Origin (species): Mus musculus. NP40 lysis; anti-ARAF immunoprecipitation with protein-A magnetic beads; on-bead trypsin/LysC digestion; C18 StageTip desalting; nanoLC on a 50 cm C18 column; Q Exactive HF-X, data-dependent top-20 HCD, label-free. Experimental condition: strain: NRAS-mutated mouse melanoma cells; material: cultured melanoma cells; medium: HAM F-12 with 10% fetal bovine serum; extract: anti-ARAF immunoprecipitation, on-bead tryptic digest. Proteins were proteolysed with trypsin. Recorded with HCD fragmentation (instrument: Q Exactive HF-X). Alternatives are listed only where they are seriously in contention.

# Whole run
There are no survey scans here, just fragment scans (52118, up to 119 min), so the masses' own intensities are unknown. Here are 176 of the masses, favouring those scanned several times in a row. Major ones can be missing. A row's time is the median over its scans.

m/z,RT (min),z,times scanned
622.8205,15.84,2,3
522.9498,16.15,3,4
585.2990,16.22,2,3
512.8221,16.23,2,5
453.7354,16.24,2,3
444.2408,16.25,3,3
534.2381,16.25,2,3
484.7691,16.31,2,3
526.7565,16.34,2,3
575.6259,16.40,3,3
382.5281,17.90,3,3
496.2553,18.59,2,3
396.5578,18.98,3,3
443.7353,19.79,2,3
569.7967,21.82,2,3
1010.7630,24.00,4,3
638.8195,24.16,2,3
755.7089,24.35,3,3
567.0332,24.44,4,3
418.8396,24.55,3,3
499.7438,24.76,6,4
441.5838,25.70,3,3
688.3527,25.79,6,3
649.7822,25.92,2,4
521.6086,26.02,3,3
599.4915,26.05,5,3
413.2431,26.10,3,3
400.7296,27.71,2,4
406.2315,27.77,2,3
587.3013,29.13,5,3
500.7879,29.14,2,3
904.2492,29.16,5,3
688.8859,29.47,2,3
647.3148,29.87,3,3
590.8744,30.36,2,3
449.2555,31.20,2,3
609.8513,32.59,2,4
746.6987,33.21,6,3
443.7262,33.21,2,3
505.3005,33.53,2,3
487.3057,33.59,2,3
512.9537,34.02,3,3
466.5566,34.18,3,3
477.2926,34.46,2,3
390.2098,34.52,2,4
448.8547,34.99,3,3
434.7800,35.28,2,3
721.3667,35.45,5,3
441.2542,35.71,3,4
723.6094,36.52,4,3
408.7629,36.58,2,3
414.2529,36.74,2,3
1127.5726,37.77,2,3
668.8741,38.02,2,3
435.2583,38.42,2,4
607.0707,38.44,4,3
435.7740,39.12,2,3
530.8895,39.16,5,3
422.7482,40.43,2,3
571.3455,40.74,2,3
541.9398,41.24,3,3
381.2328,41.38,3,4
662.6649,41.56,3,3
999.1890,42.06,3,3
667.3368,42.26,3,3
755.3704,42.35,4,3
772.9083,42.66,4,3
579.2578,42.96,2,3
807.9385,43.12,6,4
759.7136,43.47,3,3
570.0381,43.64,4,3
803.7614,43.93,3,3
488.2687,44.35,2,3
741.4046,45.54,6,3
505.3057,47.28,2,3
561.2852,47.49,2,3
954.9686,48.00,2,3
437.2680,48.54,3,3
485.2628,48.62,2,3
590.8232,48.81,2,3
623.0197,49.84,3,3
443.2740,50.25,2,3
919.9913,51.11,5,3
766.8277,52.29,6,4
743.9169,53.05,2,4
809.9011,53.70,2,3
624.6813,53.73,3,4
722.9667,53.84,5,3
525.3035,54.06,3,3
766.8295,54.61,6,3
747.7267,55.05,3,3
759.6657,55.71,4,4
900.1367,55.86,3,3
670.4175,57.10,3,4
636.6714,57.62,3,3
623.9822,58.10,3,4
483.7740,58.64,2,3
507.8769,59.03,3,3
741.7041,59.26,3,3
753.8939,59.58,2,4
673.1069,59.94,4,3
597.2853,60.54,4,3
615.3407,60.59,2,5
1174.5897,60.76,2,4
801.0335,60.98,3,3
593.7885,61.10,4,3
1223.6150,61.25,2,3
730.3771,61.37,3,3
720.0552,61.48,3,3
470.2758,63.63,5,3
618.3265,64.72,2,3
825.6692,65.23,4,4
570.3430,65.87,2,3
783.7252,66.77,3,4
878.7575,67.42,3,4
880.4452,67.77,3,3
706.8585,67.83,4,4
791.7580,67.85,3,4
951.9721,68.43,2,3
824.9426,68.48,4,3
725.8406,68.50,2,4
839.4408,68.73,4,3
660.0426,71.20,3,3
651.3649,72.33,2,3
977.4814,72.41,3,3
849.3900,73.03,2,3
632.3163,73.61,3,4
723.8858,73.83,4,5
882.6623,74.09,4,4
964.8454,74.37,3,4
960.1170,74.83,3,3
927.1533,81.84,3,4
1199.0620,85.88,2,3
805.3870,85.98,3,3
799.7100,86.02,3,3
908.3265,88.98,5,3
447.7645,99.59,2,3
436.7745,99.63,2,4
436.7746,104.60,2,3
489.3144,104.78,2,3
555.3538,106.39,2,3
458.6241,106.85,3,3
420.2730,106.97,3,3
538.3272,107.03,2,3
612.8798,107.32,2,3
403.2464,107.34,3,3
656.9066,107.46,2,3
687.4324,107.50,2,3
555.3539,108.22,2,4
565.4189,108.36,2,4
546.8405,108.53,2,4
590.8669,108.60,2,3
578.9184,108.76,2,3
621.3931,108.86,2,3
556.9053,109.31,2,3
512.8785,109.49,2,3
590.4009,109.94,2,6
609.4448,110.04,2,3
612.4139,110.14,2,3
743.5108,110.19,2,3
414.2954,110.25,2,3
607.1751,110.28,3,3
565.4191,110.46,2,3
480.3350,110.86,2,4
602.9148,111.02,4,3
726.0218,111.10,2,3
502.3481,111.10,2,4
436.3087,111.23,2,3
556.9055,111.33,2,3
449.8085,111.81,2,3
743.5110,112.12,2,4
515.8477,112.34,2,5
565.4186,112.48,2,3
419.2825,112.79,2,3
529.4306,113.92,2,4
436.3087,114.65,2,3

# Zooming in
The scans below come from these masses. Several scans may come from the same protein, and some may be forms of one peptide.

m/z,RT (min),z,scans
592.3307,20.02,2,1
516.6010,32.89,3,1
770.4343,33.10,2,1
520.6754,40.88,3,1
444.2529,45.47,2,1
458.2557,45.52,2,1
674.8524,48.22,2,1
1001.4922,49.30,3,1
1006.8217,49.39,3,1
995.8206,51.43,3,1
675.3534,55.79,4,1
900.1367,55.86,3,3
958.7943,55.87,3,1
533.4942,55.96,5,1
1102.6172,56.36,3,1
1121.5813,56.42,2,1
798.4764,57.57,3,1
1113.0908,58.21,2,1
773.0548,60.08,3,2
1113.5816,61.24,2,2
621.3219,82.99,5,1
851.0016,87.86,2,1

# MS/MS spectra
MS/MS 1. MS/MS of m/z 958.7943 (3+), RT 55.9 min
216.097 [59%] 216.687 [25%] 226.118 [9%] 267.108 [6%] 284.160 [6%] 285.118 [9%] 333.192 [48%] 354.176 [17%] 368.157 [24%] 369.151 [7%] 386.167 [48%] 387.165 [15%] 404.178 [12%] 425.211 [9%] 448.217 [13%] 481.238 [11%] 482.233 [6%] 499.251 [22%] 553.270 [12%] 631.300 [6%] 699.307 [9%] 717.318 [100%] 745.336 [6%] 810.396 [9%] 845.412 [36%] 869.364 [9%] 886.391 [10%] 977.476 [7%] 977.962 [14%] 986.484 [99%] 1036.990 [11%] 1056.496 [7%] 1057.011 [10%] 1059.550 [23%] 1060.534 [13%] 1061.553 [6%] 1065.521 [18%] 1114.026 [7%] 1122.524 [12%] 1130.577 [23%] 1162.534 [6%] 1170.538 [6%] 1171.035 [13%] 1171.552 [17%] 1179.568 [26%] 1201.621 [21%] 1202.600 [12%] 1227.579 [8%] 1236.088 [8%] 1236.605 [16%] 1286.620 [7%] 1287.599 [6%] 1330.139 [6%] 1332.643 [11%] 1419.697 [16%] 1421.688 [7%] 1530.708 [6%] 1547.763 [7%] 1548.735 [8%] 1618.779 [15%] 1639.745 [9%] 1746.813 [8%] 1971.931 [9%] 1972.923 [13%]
Match: NTSTINNGTPQQAQSMAATIKPGDDWK 0.99
Annotated peaks: 717.318 [y6] | 986.484 [y18 2+] | 216.097 [b2] | 333.192 [y2] | 386.167 [b4-H2O] | 845.412 [y7] | 1179.568 [y22 2+] | 1059.550 [y9] | 1130.577 [y10] | 499.251 [b5-H2O] | 1201.621 [y11] | 1065.521 [y20 2+] | 354.176 [internal PQQ] | 1419.697 [y13] | 1618.779 [y15] | 977.962 [y18-NH3 2+] | 1171.035 [y22-NH3 2+] | 448.217 [y3] | 1972.923 [y18 isotope] | 553.270 [internal PQQAQ] | 1122.524 [y21 2+] | 404.178 [b4] | 1036.990 [y19 2+] | 1332.643 [y12] | 886.391 [b9-NH3] | 1057.011 [y20-NH3 2+] | 1971.931 [y18] | 285.118 [b3-H2O] | 699.307 [y6-H2O] | 425.211 [internal PQQA] | 226.118 [internal PQ] | 1746.813 [y16] | 1236.088 [y23 2+] | 1227.579 [y23-NH3 2+] | 1547.763 [y14] | 1056.496 [y20-H2O 2+] | 1114.026 [y21-NH3 2+] | 1286.620 [y24 2+] | 977.476 [y18-H2O 2+] | 631.300 [b6] | 1170.538 [y22-H2O 2+] | 1330.139 [y25 2+] | 1530.708 [y14-NH3] | 745.336 [b7]

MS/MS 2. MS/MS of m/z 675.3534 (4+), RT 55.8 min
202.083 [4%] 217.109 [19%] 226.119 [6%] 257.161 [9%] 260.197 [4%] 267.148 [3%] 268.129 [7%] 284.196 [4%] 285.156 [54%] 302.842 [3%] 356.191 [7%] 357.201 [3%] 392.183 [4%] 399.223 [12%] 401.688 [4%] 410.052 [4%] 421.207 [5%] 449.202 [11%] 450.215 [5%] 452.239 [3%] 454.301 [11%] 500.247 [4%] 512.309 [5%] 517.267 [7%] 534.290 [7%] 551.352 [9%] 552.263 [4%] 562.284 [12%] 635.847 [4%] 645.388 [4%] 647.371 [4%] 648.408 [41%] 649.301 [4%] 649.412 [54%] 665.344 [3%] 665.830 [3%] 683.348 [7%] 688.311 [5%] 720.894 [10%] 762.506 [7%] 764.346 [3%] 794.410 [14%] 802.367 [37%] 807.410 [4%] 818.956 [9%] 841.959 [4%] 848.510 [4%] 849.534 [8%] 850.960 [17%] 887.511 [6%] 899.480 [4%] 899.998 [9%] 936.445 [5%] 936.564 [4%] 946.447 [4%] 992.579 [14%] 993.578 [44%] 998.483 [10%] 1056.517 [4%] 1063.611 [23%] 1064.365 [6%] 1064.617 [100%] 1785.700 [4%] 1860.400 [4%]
Match: [+42.0106]-STARTENPVIM[+15.9949]GLSSQNGQLRGPVK 0.90
Annotated peaks: 802.367 [b7] | 850.960 [y16 2+] | 794.410 [y15 2+] | 720.894 [y14 2+] | 998.483 [b9] | 818.956 [y16-CH4SO 2+] | 450.215 [b8 2+] | 841.959 [y16-H2O 2+] | 635.847 [y12 2+] | 401.688 [b7 2+]

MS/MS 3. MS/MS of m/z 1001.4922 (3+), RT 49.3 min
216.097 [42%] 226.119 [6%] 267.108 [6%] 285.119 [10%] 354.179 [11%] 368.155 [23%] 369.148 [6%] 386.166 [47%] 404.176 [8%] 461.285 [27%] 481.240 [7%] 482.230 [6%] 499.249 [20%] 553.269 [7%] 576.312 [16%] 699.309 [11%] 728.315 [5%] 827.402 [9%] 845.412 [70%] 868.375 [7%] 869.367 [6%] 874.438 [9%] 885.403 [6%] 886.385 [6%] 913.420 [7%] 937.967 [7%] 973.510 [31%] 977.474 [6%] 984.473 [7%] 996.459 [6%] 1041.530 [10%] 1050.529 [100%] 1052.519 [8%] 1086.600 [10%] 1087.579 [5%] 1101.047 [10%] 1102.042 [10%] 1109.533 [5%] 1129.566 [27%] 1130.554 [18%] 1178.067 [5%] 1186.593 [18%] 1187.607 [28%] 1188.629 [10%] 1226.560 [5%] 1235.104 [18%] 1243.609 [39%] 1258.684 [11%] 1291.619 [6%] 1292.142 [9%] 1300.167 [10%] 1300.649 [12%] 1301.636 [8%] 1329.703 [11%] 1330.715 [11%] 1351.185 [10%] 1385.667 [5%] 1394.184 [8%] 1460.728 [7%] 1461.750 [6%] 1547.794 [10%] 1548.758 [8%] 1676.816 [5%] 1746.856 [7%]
Relative to scan 1, the neutral mass is about 128.09 Da heavier. Recurring here: scan 1's b2 and b4. Moved by the same mass: scan 1's y2 to 461.285 (y3 here), y3 to 576.312 (y4 here), y6 to 845.412 (y7 here), y7 to 973.510 (y8 here), y10 to 1258.684 (y11 here).
Match: NTSTINNGTPQQAQSMAATIKPGDDWKK 0.99
Annotated peaks: 1050.529 [y19 2+] | 845.412 [y7] | 386.166 [b4-H2O] | 216.097 [b2] | 1243.609 [y23 2+] | 973.510 [y8] | 1129.566 [y21 2+] | 461.285 [y3] | 499.249 [b5-H2O] | 1235.104 [y23-NH3 2+] | 1186.593 [y22 2+] | 576.312 [y4] | 699.309 [internal PGDDWK] | 1330.715 [y12 isotope] | 1258.684 [y11] | 1329.703 [y12] | 354.179 [internal PQQ] | 285.119 [b3-H2O] | 1547.794 [y14] | 1086.600 [y9] | 1101.047 [y20 2+] | 1300.167 [y24 2+] | 1041.530 [y19-H2O 2+] | 827.402 [y7-H2O] | 1394.184 [y26 2+] | 404.176 [b4] | 1746.856 [y16] | 1460.728 [y13] | 553.269 [internal PQQAQ] | 937.967 [y17 2+] | 226.119 [internal PQ] | 885.403 [b9-H2O] | 886.385 [b9-NH3] | 1291.619 [y24-NH3 2+] | 1178.067 [y22-NH3 2+] | 1385.667 [y26-NH3 2+] | 728.315 [b7-NH3]

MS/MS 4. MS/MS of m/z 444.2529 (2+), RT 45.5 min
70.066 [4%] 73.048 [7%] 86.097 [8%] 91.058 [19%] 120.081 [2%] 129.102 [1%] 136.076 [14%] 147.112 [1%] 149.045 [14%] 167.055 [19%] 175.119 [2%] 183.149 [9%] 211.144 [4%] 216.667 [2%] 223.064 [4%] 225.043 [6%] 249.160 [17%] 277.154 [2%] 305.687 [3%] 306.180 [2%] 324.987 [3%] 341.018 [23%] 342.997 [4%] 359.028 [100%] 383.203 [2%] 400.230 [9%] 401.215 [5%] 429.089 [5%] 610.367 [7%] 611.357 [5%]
Match: YLPGVNPK 0.70; alternatively another sequence or form 0.30
Annotated peaks: 249.160 [a2] | 136.076 [immonium Y] | 86.097 [immonium L/I] | 611.357 [y6] | 70.066 [immonium P] | 306.180 [y6 2+] | 277.154 [b2] | 129.102 [y1-H2O] | 147.112 [y1]

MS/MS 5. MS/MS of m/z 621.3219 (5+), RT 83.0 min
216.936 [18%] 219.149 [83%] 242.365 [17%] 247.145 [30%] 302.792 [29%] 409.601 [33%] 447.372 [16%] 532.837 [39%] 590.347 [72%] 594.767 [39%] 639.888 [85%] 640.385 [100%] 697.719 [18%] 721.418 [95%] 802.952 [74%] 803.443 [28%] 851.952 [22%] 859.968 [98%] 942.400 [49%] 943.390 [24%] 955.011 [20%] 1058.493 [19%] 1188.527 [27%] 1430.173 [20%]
Match: FVDGLM[+15.9949]IHSGDPVNYYVDTAVRHVLLR 0.90
Annotated peaks: 640.385 [y11 2+ isotope] | 859.968 [y14 2+] | 721.418 [y12 2+] | 639.888 [y11 2+] | 219.149 [a2] | 802.952 [y13 2+] | 590.347 [y10 2+] | 594.767 [b11 2+] | 532.837 [y9 2+] | 247.145 [b2] | 1188.527 [b11]

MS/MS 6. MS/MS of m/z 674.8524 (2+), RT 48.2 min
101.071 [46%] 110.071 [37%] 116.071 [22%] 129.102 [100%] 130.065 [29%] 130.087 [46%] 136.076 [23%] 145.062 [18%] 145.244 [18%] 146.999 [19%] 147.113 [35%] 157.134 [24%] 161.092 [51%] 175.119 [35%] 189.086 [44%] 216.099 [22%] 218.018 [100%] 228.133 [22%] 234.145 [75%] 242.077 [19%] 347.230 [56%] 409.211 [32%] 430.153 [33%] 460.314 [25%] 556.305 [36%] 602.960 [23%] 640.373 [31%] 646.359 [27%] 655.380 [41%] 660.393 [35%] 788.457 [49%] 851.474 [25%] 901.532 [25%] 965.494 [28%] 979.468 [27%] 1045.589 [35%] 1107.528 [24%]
Match: TSDGSIQEAIISK 0.99
Annotated peaks: 129.102 [y1-H2O] | 234.145 [y2] | 347.230 [y3] | 161.092 [a2] | 788.457 [y7] | 101.071 [immonium Q] | 130.087 [y1-NH3] | 189.086 [b2] | 660.393 [y6] | 1045.589 [y10] | 147.113 [y1] | 430.153 [b5-H2O] | 901.532 [y8] | 460.314 [y4]

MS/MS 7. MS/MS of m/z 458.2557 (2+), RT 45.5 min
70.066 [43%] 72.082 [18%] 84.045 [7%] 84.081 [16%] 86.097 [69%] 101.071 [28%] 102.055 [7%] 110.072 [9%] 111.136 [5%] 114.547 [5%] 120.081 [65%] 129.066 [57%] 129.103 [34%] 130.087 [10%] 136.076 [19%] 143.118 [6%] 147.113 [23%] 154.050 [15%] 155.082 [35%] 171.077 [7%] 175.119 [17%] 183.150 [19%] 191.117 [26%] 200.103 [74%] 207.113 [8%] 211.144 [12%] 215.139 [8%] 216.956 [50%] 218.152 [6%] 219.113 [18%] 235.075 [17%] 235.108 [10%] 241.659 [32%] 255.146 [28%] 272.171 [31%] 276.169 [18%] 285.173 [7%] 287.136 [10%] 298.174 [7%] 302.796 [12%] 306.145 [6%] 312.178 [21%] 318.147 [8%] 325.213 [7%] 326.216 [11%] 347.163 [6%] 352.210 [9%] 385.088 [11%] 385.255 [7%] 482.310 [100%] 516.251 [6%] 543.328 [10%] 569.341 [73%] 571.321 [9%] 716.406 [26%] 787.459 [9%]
Match: GAAFSPIPR 0.99
Annotated peaks: 482.310 [y4] | 200.103 [b3] | 569.341 [y5] | 86.097 [immonium L/I] | 120.081 [immonium F] | 129.066 [b2] | 70.066 [immonium P] | 241.659 [y4 2+] | 272.171 [y2] | 255.146 [y2-NH3] | 101.071 [a2] | 191.117 [internal AF-CO] | 716.406 [y6] | 183.150 [internal PI-CO] | 219.113 [internal AF] | 276.169 [y5-H2O 2+] | 175.119 [y1] | 211.144 [internal PI] | 235.108 [internal FS] | 787.459 [y7] | 207.113 [internal FS-CO] | 285.173 [y5 2+] | 385.255 [y3] | 298.174 [internal SPI] | 306.145 [internal AFS]

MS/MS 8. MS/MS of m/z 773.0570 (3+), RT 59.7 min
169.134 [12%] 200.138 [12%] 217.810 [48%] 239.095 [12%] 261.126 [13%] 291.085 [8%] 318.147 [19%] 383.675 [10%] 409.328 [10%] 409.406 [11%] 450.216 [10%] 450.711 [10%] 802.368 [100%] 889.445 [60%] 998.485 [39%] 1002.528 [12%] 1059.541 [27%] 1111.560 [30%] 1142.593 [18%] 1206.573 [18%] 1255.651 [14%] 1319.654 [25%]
Compared with scan 2, this peptide measures about 381.24 Da lighter. The peaks in common include that scan's b7, b8 2+ and b9.
Match: [+42.0106]-STARTENPVIM[+15.9949]GLSSQNGQLR 0.90
Annotated peaks: 802.368 [b7] | 889.445 [y8] | 998.485 [b9] | 1111.560 [b10] | 1059.541 [y10] | 1319.654 [y12] | 318.147 [internal IM[+15.9949]G] | 1206.573 [y11] | 1142.593 [y11-CH4SO] | 261.126 [internal IM[+15.9949]] | 1002.528 [y9] | 450.216 [b8 2+]

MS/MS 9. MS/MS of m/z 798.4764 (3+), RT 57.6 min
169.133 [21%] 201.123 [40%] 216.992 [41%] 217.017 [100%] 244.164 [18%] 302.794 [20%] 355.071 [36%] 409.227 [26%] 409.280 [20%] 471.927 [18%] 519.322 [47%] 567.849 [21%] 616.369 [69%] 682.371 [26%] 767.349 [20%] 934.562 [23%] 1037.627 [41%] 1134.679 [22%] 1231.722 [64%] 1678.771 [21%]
Match: VEPVLVTKQPAPPPPLEAAALKK 0.60; alternatively another sequence or form 0.40
Annotated peaks: 616.369 [y12 2+] | 1231.722 [y12] | 519.322 [y10 2+] | 1037.627 [y10] | 201.123 [a2] | 1134.679 [y11] | 567.849 [y11 2+] | 409.280 [internal PVLV]

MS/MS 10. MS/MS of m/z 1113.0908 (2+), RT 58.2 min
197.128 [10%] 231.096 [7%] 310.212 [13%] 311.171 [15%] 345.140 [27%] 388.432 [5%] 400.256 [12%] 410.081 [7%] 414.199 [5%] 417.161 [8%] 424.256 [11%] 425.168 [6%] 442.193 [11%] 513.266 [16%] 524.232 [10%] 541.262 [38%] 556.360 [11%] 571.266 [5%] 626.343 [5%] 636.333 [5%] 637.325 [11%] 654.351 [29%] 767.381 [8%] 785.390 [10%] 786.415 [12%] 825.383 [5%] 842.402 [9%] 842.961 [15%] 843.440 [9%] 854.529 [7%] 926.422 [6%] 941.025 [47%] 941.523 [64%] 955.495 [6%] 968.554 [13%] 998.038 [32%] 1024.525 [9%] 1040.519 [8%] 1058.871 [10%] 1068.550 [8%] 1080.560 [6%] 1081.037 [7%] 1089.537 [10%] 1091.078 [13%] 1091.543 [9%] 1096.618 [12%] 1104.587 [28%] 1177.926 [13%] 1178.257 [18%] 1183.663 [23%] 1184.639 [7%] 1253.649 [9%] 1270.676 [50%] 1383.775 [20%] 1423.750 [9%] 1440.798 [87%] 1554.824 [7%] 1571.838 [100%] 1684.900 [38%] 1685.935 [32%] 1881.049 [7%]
Match: TENPVIMGLSSQNGQLRGPVK 0.99
Annotated peaks: 1571.838 [y15] | 1440.798 [y14] | 941.523 [y18 2+ isotope] | 1270.676 [y12] | 941.025 [y18 2+] | 1684.900 [y16] | 541.262 [b5] | 998.038 [y19 2+] | 654.351 [b6] | 1104.587 [precursor-NH3 2+] | 345.140 [b3] | 1183.663 [y11] | 1383.775 [y13] | 513.266 [a5] | 311.171 [internal NPV] | 842.961 [y16 2+] | 968.554 [y9] | 310.212 [internal PVI] | 400.256 [y4] | 1096.618 [y10] | 786.415 [y15 2+] | 424.256 [internal NPVI] | 556.360 [y5] | 637.325 [b6-NH3] | 442.193 [b4] | 197.128 [internal PV] | 785.390 [b7] | 524.232 [b5-NH3] | 842.402 [b8] | 1253.649 [y12-NH3] | 1024.525 [b10-H2O] | 1423.750 [y14-NH3] | 767.381 [b7-H2O] | 854.529 [y8] | 1881.049 [y18] | 231.096 [b2] | 1554.824 [y15-NH3] | 955.495 [b9] | 425.168 [b4-NH3] | 414.199 [a4] | 825.383 [b8-NH3] | 636.333 [b6-H2O]

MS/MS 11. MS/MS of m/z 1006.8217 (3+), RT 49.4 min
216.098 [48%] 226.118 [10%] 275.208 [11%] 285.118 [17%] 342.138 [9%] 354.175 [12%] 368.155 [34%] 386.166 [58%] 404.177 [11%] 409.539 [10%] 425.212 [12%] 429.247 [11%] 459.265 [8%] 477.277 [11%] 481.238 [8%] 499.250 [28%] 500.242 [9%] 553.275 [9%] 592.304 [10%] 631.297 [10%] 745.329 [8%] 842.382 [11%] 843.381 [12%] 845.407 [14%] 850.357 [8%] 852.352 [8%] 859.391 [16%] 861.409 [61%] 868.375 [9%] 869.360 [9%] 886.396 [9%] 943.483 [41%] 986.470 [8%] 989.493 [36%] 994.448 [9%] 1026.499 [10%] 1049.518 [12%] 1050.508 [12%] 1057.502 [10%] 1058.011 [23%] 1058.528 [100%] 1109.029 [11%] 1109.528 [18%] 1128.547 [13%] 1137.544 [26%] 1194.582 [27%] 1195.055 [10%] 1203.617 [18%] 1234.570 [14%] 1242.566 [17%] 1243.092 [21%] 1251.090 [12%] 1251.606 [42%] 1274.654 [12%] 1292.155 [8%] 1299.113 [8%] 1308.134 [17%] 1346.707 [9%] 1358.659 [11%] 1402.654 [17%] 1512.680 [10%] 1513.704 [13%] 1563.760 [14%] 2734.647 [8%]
Against scan 3, the neutral mass is about 15.99 Da heavier. Recurring here: that scan's b2 and b4. Shifted by that mass: scan 3's y3 to 477.277, y4 to 592.304, y7 to 861.409, y8 to 989.493, y11 to 1274.654.
Match: NTSTINNGTPQQAQSMAATIKPGDDW[+15.9949]KK 0.99
Annotated peaks: 1058.528 [y19 2+] | 861.409 [y7] | 386.166 [b4-H2O] | 216.098 [b2] | 1251.606 [y23 2+] | 989.493 [y8] | 499.250 [b5-H2O] | 1194.582 [y22 2+] | 1137.544 [y21 2+] | 1243.092 [y23-NH3 2+] | 1203.617 [y10] | 1109.528 [y20 2+ isotope] | 1242.566 [y23-H2O 2+] | 285.118 [b3-H2O] | 1308.134 [y24 2+] | 1563.760 [y14] | 1128.547 [b11] | 843.381 [y7-H2O] | 354.175 [y5 2+] | 1049.518 [y19-H2O 2+] | 425.212 [internal PQQA] | 1274.654 [y11] | 1109.029 [y20 2+] | 404.177 [b4] | 477.277 [y3] | 1358.659 [y25 2+] | 275.208 [y2] | 631.297 [b6] | 592.304 [y4] | 226.118 [internal PQ] | 886.396 [b9-NH3] | 500.242 [b5-NH3] | 745.329 [b7] | 1299.113 [y24-H2O 2+] | 459.265 [y3-H2O]

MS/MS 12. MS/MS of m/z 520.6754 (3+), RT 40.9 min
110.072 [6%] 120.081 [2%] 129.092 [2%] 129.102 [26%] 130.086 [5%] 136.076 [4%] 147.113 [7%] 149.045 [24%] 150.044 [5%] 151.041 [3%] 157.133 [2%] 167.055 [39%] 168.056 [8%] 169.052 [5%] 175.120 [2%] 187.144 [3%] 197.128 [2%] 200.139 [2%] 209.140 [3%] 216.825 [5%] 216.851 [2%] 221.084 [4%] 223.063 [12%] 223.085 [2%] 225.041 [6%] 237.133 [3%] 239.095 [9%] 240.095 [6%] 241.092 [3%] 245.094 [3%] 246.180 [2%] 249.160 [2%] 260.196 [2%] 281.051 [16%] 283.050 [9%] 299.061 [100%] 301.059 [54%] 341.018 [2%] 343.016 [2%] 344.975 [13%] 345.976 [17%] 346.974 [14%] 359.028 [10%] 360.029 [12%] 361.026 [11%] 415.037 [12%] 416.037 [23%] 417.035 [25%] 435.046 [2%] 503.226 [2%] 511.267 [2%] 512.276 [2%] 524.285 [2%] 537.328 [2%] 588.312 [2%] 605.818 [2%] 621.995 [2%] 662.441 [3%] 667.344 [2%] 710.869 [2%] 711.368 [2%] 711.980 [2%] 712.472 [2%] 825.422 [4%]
Match: HVLLRQGVLGIKVK 0.90
Annotated peaks: 129.102 [y1-H2O] | 147.113 [y1] | 110.072 [immonium H] | 130.086 [y1-NH3] | 209.140 [a2] | 662.441 [y12 2+] | 237.133 [b2] | 711.980 [y13 2+] | 246.180 [y2] | 537.328 [b10 2+]

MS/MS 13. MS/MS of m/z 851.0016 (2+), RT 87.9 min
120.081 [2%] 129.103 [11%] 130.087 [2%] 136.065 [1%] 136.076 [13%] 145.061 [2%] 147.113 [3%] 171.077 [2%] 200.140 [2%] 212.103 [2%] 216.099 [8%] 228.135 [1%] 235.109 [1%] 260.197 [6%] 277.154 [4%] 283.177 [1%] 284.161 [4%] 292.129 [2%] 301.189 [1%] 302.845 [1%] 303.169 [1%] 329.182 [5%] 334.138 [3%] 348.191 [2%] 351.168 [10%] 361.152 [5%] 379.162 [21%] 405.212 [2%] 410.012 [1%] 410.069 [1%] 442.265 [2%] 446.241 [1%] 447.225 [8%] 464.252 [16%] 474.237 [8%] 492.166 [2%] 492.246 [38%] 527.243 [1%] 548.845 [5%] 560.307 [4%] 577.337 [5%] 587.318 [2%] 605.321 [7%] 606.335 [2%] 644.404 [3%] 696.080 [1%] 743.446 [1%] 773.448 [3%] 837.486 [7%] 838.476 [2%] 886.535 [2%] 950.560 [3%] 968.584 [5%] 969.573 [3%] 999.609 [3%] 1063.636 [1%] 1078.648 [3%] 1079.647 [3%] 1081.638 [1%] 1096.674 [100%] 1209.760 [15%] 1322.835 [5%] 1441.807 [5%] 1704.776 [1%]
Match: SGAYLIPLLERLDLK 0.99
Annotated peaks: 1096.674 [y9] | 492.246 [b5] | 379.162 [b4] | 464.252 [a5] | 1209.760 [y10] | 136.076 [immonium Y] | 129.103 [y1-H2O] | 351.168 [a4] | 216.099 [b3] | 474.237 [b5-H2O] | 260.197 [y2] | 1441.807 [b13] | 548.845 [y9 2+] | 1322.835 [y11] | 361.152 [b4-H2O] | 277.154 [internal YL] | 1079.647 [y9-NH3] | 644.404 [y5] | 147.113 [y1] | 773.448 [y6] | 886.535 [y7] | 145.061 [b2] | 348.191 [internal AYL] | 292.129 [internal GAY] | 587.318 [b6-H2O] | 130.087 [y1-NH3] | 405.212 [internal GAYL] | 235.109 [internal AY]

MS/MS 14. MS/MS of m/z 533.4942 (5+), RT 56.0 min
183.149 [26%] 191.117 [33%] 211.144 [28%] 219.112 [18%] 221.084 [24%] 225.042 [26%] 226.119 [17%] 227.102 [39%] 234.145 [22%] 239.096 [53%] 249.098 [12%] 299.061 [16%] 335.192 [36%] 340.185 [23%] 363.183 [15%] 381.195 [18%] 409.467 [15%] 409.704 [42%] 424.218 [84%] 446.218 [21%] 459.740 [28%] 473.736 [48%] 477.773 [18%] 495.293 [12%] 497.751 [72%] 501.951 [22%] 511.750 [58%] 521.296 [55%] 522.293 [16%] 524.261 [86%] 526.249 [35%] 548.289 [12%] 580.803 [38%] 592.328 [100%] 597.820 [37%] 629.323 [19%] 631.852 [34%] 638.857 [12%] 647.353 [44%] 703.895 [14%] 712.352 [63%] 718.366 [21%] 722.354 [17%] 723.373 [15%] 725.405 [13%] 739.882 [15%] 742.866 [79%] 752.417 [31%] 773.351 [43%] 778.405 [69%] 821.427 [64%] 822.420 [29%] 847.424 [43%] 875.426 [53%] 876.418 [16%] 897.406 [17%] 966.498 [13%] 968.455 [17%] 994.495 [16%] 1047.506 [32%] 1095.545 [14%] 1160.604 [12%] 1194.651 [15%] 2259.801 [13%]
Match: no peptide assigned

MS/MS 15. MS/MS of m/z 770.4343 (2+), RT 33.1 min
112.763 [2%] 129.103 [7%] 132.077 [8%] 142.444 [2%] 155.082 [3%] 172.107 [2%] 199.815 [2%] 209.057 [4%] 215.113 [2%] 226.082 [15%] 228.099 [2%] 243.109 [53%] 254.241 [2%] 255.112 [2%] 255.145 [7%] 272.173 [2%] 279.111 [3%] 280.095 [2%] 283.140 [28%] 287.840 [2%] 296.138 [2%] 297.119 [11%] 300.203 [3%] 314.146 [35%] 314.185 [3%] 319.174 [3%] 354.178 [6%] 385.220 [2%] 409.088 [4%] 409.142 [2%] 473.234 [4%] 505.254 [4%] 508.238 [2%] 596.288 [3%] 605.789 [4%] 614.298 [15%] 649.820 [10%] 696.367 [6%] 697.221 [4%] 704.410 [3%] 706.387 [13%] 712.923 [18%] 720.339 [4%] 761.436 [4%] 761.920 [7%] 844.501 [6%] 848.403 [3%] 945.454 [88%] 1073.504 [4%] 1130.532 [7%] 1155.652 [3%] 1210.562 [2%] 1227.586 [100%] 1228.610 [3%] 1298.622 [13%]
Match: DLRPVDNRQSVLK 0.90
Annotated peaks: 712.923 [y12 2+] | 761.920 [precursor-NH3 2+] | 129.103 [y1-H2O] | 844.501 [y7] | 696.367 [b6] | 761.436 [precursor-H2O 2+] | 1155.652 [y10] | 704.410 [y12-NH3 2+] | 385.220 [b3]
Probably mixed in: NQAPGQPGASQWGSR/2 at m/z 770.87, with 243.109 [b2] | 314.146 [b3] | 319.174 [y3] | 505.254 [y4] | 720.339 [y6] | 848.403 [y8] | 945.454 [y9] | 1130.532 [y11] | 1227.586 [y12] | 1298.622 [y13]

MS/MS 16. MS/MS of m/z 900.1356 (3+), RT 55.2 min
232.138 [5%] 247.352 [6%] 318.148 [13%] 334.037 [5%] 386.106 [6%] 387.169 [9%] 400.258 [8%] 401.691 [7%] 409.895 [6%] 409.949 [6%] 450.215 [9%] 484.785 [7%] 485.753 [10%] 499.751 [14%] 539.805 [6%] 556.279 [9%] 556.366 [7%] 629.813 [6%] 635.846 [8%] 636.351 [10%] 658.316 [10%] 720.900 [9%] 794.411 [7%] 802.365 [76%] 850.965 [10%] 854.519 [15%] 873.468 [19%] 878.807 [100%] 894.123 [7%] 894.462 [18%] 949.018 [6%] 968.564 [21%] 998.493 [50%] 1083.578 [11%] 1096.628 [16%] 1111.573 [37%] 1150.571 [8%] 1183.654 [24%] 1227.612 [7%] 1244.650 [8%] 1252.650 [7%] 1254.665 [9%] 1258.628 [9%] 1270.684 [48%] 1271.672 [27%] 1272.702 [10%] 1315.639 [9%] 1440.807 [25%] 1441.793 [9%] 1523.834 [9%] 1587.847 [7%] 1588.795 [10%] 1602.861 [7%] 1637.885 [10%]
The same neutral mass as scan 2, in a different charge state. Recurring here: scan 2's b7, b7 2+, b8 2+, b9, y12 2+, y14 2+, y15 2+ and y16 2+.
Match: [+42.0106]-STARTENPVIM[+15.9949]GLSSQNGQLRGPVK 0.99
Annotated peaks: 878.807 [precursor-CH4SO 3+] | 802.365 [b7] | 998.493 [b9] | 1270.684 [y12] | 1111.573 [b10] | 1440.807 [y14] | 1183.654 [y11] | 968.564 [y9] | 894.462 [precursor-NH3 3+] | 1096.628 [y10] | 854.519 [y8] | 499.751 [b9 2+] | 318.148 [internal IM[+15.9949]G] | 1083.578 [a10] | 658.316 [b12 2+] | 636.351 [y12 2+ isotope] | 850.965 [y16 2+] | 1315.639 [b12] | 450.215 [b8 2+] | 1258.628 [b11] | 1523.834 [y15-CH4SO] | 720.900 [y14 2+] | 400.258 [y4] | 635.846 [y12 2+] | 1587.847 [y15] | 401.691 [b7 2+] | 556.366 [y5] | 894.123 [precursor-H2O 3+] | 794.411 [y15 2+] | 484.785 [y9 2+] | 949.018 [y18 2+] | 629.813 [b11 2+]

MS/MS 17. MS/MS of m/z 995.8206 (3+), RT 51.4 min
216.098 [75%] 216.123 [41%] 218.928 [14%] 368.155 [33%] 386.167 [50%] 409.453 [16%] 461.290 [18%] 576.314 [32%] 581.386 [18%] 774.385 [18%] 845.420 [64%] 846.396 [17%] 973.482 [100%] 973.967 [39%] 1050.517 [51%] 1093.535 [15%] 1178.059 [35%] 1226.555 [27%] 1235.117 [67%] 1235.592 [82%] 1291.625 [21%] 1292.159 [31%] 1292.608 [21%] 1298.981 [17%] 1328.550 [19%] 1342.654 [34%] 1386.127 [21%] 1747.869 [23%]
Match: NTSTINN[-17.0265]GTPQQAQSMAATIKPGDDWKK 0.25; alternatively NTSTIN[-17.0265]NGTPQQAQSMAATIKPGDDWKK 0.10; alternatively another sequence or form 0.65
Positional isomers that this scan does not fully resolve.
Annotated peaks, taking the likeliest candidate: 216.098 [b2] | 1235.117 [y23 2+] | 845.420 [y7] | 1050.517 [y19 2+] | 386.167 [b4-H2O] | 1178.059 [y22 2+] | 576.314 [y4] | 1292.608 [b13-H2O] | 1291.625 [y24 2+] | 461.290 [y3] | 774.385 [y14 2+]

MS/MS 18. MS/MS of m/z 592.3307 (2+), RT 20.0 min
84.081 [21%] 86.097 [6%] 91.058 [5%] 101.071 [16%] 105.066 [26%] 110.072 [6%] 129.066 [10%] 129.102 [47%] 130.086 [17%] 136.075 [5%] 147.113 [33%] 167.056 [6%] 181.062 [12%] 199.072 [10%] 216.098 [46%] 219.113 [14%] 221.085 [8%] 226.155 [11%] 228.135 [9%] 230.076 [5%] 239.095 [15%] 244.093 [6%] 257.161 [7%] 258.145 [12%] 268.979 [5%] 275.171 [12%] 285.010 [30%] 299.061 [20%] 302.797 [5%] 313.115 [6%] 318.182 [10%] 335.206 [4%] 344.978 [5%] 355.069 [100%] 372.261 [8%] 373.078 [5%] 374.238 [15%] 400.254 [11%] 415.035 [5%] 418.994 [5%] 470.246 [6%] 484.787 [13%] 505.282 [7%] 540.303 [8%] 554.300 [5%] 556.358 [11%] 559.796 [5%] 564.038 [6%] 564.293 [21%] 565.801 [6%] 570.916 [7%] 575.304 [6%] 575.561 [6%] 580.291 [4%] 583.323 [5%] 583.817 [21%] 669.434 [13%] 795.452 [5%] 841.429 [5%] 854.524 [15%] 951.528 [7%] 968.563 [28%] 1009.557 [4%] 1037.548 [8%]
Relative to scan 10, the neutral mass is about 1041.52 Da lighter. The peaks in common include that scan's y4, y5, y8 and y9.
Match: SQNGQLRGPVK 0.99
Annotated peaks: 129.102 [y1-H2O] | 216.098 [b2] | 147.113 [y1] | 968.563 [y9] | 84.081 [immonium K-NH3] | 583.817 [precursor-NH3 2+] | 130.086 [y1-NH3] | 101.071 [immonium Q] | 854.524 [y8] | 484.787 [y9 2+] | 669.434 [y6] | 400.254 [y4] | 556.358 [y5] | 199.072 [b2-NH3] | 1037.548 [b10] | 540.303 [y10-NH3 2+] | 951.528 [y9-NH3] | 86.097 [immonium L/I] | 313.115 [b3-NH3] | 583.323 [precursor-H2O 2+] | 841.429 [b8] | 1009.557 [a10]

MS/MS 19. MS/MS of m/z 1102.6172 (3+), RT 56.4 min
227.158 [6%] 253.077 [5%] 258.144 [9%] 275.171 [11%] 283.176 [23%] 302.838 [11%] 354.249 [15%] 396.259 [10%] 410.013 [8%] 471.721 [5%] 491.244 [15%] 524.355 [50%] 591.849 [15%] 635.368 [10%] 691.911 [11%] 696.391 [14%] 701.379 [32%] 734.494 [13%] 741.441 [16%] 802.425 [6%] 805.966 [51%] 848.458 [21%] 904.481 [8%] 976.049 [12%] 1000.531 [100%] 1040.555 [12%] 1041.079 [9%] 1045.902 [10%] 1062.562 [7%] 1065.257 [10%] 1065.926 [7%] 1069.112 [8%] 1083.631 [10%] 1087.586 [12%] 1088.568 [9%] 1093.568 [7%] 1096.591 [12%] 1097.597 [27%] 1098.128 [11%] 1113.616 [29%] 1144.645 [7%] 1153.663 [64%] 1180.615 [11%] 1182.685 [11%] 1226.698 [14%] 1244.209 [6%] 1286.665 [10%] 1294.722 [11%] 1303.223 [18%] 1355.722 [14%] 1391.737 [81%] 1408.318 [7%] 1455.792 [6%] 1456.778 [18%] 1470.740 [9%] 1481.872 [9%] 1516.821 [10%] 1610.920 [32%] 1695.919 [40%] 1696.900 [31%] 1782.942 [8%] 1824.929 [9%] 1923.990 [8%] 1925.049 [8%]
Match: IGPKKPLPDHVSIVEPKDEILPTTPISEQK 0.99
Annotated peaks: 1000.531 [y9] | 1391.737 [y25 2+] | 1153.663 [b21 2+] | 805.966 [b15 2+] | 524.355 [b5] | 1695.919 [y15] | 701.379 [y6] | 1610.920 [b15] | 1113.616 [y10] | 283.176 [internal GPK] | 848.458 [y15 2+] | 1303.223 [b24 2+] | 741.441 [b14 2+] | 491.244 [y4] | 354.249 [internal PKK] | 591.849 [b11 2+] | 1226.698 [y11] | 696.391 [internal PKDEIL] | 1355.722 [y12] | 734.494 [b7] | 976.049 [b18 2+] | 1096.591 [y10-NH3] | 1294.722 [b24-NH3 2+] | 691.911 [b13 2+] | 275.171 [y2] | 1182.685 [b11] | 1083.631 [b10] | 635.368 [b12 2+] | 396.259 [b4] | 1286.665 [y23 2+] | 1470.740 [y13] | 1481.872 [b14] | 258.144 [y2-NH3] | 1824.929 [y16] | 1923.990 [y17] | 904.481 [y16-NH3 2+] | 1062.562 [y19 2+] | 1408.318 [b26 2+] | 1144.645 [b21-H2O 2+] | 1455.792 [y26 2+] | 802.425 [y7] | 1244.209 [b23-NH3 2+]

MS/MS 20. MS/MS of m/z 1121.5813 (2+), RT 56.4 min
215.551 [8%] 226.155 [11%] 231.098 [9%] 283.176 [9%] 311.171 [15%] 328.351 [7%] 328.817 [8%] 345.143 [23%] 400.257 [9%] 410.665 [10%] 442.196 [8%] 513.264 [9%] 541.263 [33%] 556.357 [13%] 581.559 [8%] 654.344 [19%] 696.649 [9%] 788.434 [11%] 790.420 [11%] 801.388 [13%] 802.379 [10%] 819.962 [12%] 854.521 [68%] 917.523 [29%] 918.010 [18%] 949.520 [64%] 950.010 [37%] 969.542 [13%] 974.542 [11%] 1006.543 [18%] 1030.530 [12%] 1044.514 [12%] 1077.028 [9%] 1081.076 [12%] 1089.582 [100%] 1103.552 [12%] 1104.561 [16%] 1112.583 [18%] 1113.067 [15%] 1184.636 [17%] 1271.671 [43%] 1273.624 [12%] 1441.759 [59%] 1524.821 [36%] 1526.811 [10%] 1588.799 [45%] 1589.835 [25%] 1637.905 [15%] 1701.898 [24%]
Against scan 10, this peptide measures about 16.98 Da heavier. Recurring here: scan 10's b2, b3, b4, b5, b6, y4, y5 and y8. Shifted by that mass, divided by the ion's charge: that scan's y15 to 1588.799, y16 to 1701.898, y18 2+ to 949.520, y19 2+ to 1006.543.
Match: TENPVIM[+15.9949]GLSSQN[+0.9840]GQLRGPVK 0.99
Annotated peaks: 1089.582 [precursor-CH4SO 2+] | 854.521 [y8] | 949.520 [y18 2+] | 1441.759 [y14] | 1588.799 [y15] | 1271.671 [y12] | 1524.821 [y15-CH4SO] | 541.263 [b5] | 1701.898 [y16] | 345.143 [b3] | 654.344 [b6] | 1112.583 [precursor-H2O 2+] | 1006.543 [y19 2+] | 1184.636 [y11] | 311.171 [internal NPV] | 1637.905 [y16-CH4SO] | 1113.067 [precursor-NH3 2+] | 969.542 [y9] | 556.357 [y5] | 801.388 [b7] | 1273.624 [b12] | 974.542 [y19-CH4SO 2+] | 513.264 [a5] | 400.257 [y4] | 231.098 [b2] | 442.196 [b4]

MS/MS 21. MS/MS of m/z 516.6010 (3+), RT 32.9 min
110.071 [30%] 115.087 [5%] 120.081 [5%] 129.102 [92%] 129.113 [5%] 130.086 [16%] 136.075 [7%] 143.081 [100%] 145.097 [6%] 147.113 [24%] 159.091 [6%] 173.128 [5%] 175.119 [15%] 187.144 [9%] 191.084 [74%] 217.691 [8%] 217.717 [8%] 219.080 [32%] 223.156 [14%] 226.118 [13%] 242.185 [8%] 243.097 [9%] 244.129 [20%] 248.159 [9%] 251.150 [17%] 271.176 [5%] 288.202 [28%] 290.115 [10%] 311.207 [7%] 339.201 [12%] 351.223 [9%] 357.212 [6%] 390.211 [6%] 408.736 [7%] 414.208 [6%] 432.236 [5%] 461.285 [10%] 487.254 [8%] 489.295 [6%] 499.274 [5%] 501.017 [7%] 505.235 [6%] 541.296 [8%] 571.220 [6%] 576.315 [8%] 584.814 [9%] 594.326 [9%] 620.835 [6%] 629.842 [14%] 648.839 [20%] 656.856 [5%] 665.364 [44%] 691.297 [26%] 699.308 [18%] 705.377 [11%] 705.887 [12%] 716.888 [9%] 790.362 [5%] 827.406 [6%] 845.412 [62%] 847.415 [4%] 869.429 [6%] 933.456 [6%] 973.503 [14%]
Relative to scan 3, the neutral mass is about 1454.67 Da lighter. The peaks in common include scan 3's y3, y4, y7 and y8.
Match: SMAATIKPGDDWKK 0.99
Annotated peaks: 129.102 [y1-H2O] | 191.084 [a2] | 845.412 [y7] | 665.364 [y12 2+] | 219.080 [b2] | 147.113 [y1] | 244.129 [internal AAT] | 699.308 [internal PGDDWK] | 130.086 [y1-NH3] | 973.503 [y8] | 629.842 [y11 2+] | 226.118 [internal AAT-H2O] | 290.115 [b3] | 461.285 [y3] | 594.326 [y10 2+] | 576.315 [y4] | 487.254 [y8 2+] | 827.406 [y7-H2O] | 159.091 [immonium W] | 357.212 [internal AATI] | 414.208 [y7-H2O 2+] | 620.835 [y11-H2O 2+] | 656.856 [y12-NH3 2+]

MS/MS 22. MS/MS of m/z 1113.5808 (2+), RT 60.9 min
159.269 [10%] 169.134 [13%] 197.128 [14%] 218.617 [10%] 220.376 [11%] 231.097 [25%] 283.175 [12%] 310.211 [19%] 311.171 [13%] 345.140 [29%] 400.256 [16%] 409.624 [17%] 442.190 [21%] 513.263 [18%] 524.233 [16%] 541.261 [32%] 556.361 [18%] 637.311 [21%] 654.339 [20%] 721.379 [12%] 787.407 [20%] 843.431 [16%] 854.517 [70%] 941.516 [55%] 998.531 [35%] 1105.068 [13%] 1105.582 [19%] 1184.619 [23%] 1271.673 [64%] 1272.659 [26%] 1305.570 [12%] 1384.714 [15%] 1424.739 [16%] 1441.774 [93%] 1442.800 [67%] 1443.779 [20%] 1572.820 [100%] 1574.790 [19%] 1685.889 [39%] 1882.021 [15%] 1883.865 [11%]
Compared with scan 10, this peptide measures about 0.98 Da heavier. Recurring here: that scan's b2, b3, b4, b5, b6, y4, y5 and y8. Moved by the same mass: scan 10's y11 to 1184.619, y12 to 1271.673, y14 to 1441.774, y15 to 1572.820, y16 to 1685.889.
Match: TENPVIMGLSSQN[+0.9840]GQLRGPVK 0.98
Annotated peaks: 1572.820 [y15] | 1441.774 [y14] | 854.517 [y8] | 1271.673 [y12] | 941.516 [y18 2+] | 1685.889 [y16] | 998.531 [y19 2+] | 541.261 [b5] | 345.140 [b3] | 231.097 [b2] | 1184.619 [y11] | 442.190 [b4] | 637.311 [b6-NH3] | 654.339 [b6] | 310.211 [internal PVI] | 556.361 [y5] | 513.263 [a5] | 524.233 [b5-NH3] | 1424.739 [y14-NH3] | 400.256 [y4] | 1882.021 [y18] | 197.128 [internal PV] | 311.171 [internal NPV] | 169.134 [internal PV-CO] | 1105.068 [precursor-NH3 2+] | 721.379 [y14 2+]

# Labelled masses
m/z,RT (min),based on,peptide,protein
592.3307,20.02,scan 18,SQNGQLRGPVK,Ddx6
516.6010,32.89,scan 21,SMAATIKPGDDWKK,Ddx6
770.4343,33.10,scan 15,DLRPVDNRQSVLK,Mtrex
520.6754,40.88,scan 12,HVLLRQGVLGIKVK,Rps3
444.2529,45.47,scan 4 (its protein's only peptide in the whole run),YLPGVNPK (uncertain),"Mak, if the peptide is right (rests on one peptide)"
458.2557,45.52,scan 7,GAAFSPIPR,Synpo
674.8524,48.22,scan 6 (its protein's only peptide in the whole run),TSDGSIQEAIISK,Arid4a (rests on one peptide)
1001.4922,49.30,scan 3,NTSTINNGTPQQAQSMAATIKPGDDWKK,Ddx6
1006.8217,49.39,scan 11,NTSTINNGTPQQAQSMAATIKPGDDW[+15.9949]KK,Ddx6
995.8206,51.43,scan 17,NTSTINN[-17.0265]GTPQQAQSMAATIKPGDDWKK (only a guess),"Ddx6, if the peptide is right"
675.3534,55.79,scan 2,[+42.0106]-STARTENPVIM[+15.9949]GLSSQNGQLRGPVK,Ddx6
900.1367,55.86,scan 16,[+42.0106]-STARTENPVIM[+15.9949]GLSSQNGQLRGPVK,Ddx6
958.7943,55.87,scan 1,NTSTINNGTPQQAQSMAATIKPGDDWK,Ddx6
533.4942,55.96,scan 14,unlabelled,-
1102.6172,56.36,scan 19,IGPKKPLPDHVSIVEPKDEILPTTPISEQK,Rps3
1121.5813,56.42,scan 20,TENPVIM[+15.9949]GLSSQN[+0.9840]GQLRGPVK,Ddx6
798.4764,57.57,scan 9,VEPVLVTKQPAPPPPLEAAALKK (uncertain),"Ktn1, if the peptide is right"
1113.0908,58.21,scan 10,TENPVIMGLSSQNGQLRGPVK,Ddx6
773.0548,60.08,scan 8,[+42.0106]-STARTENPVIM[+15.9949]GLSSQNGQLR,Ddx6
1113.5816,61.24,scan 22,TENPVIMGLSSQN[+0.9840]GQLRGPVK,Ddx6
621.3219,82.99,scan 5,FVDGLM[+15.9949]IHSGDPVNYYVDTAVRHVLLR,Rps3
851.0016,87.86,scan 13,SGAYLIPLLERLDLK,Ddx6

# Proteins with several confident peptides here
- Scans 1, 2, 3, 8, 10, 11, 13, 16, 18, 20, 21 and 22: 8 peptides of Probable ATP-dependent RNA helicase DDX6 (Ddx6, P54823). These scans cover residues 2-26, 47-74 and 147-161 of its 483 residues. Scan 17 may belong here too.
- Scans 5, 12 and 19: 3 peptides of Small ribosomal subunit protein uS3 (Rps3, P62908). These scans cover residues 152-187 and 198-227 of its 243 residues.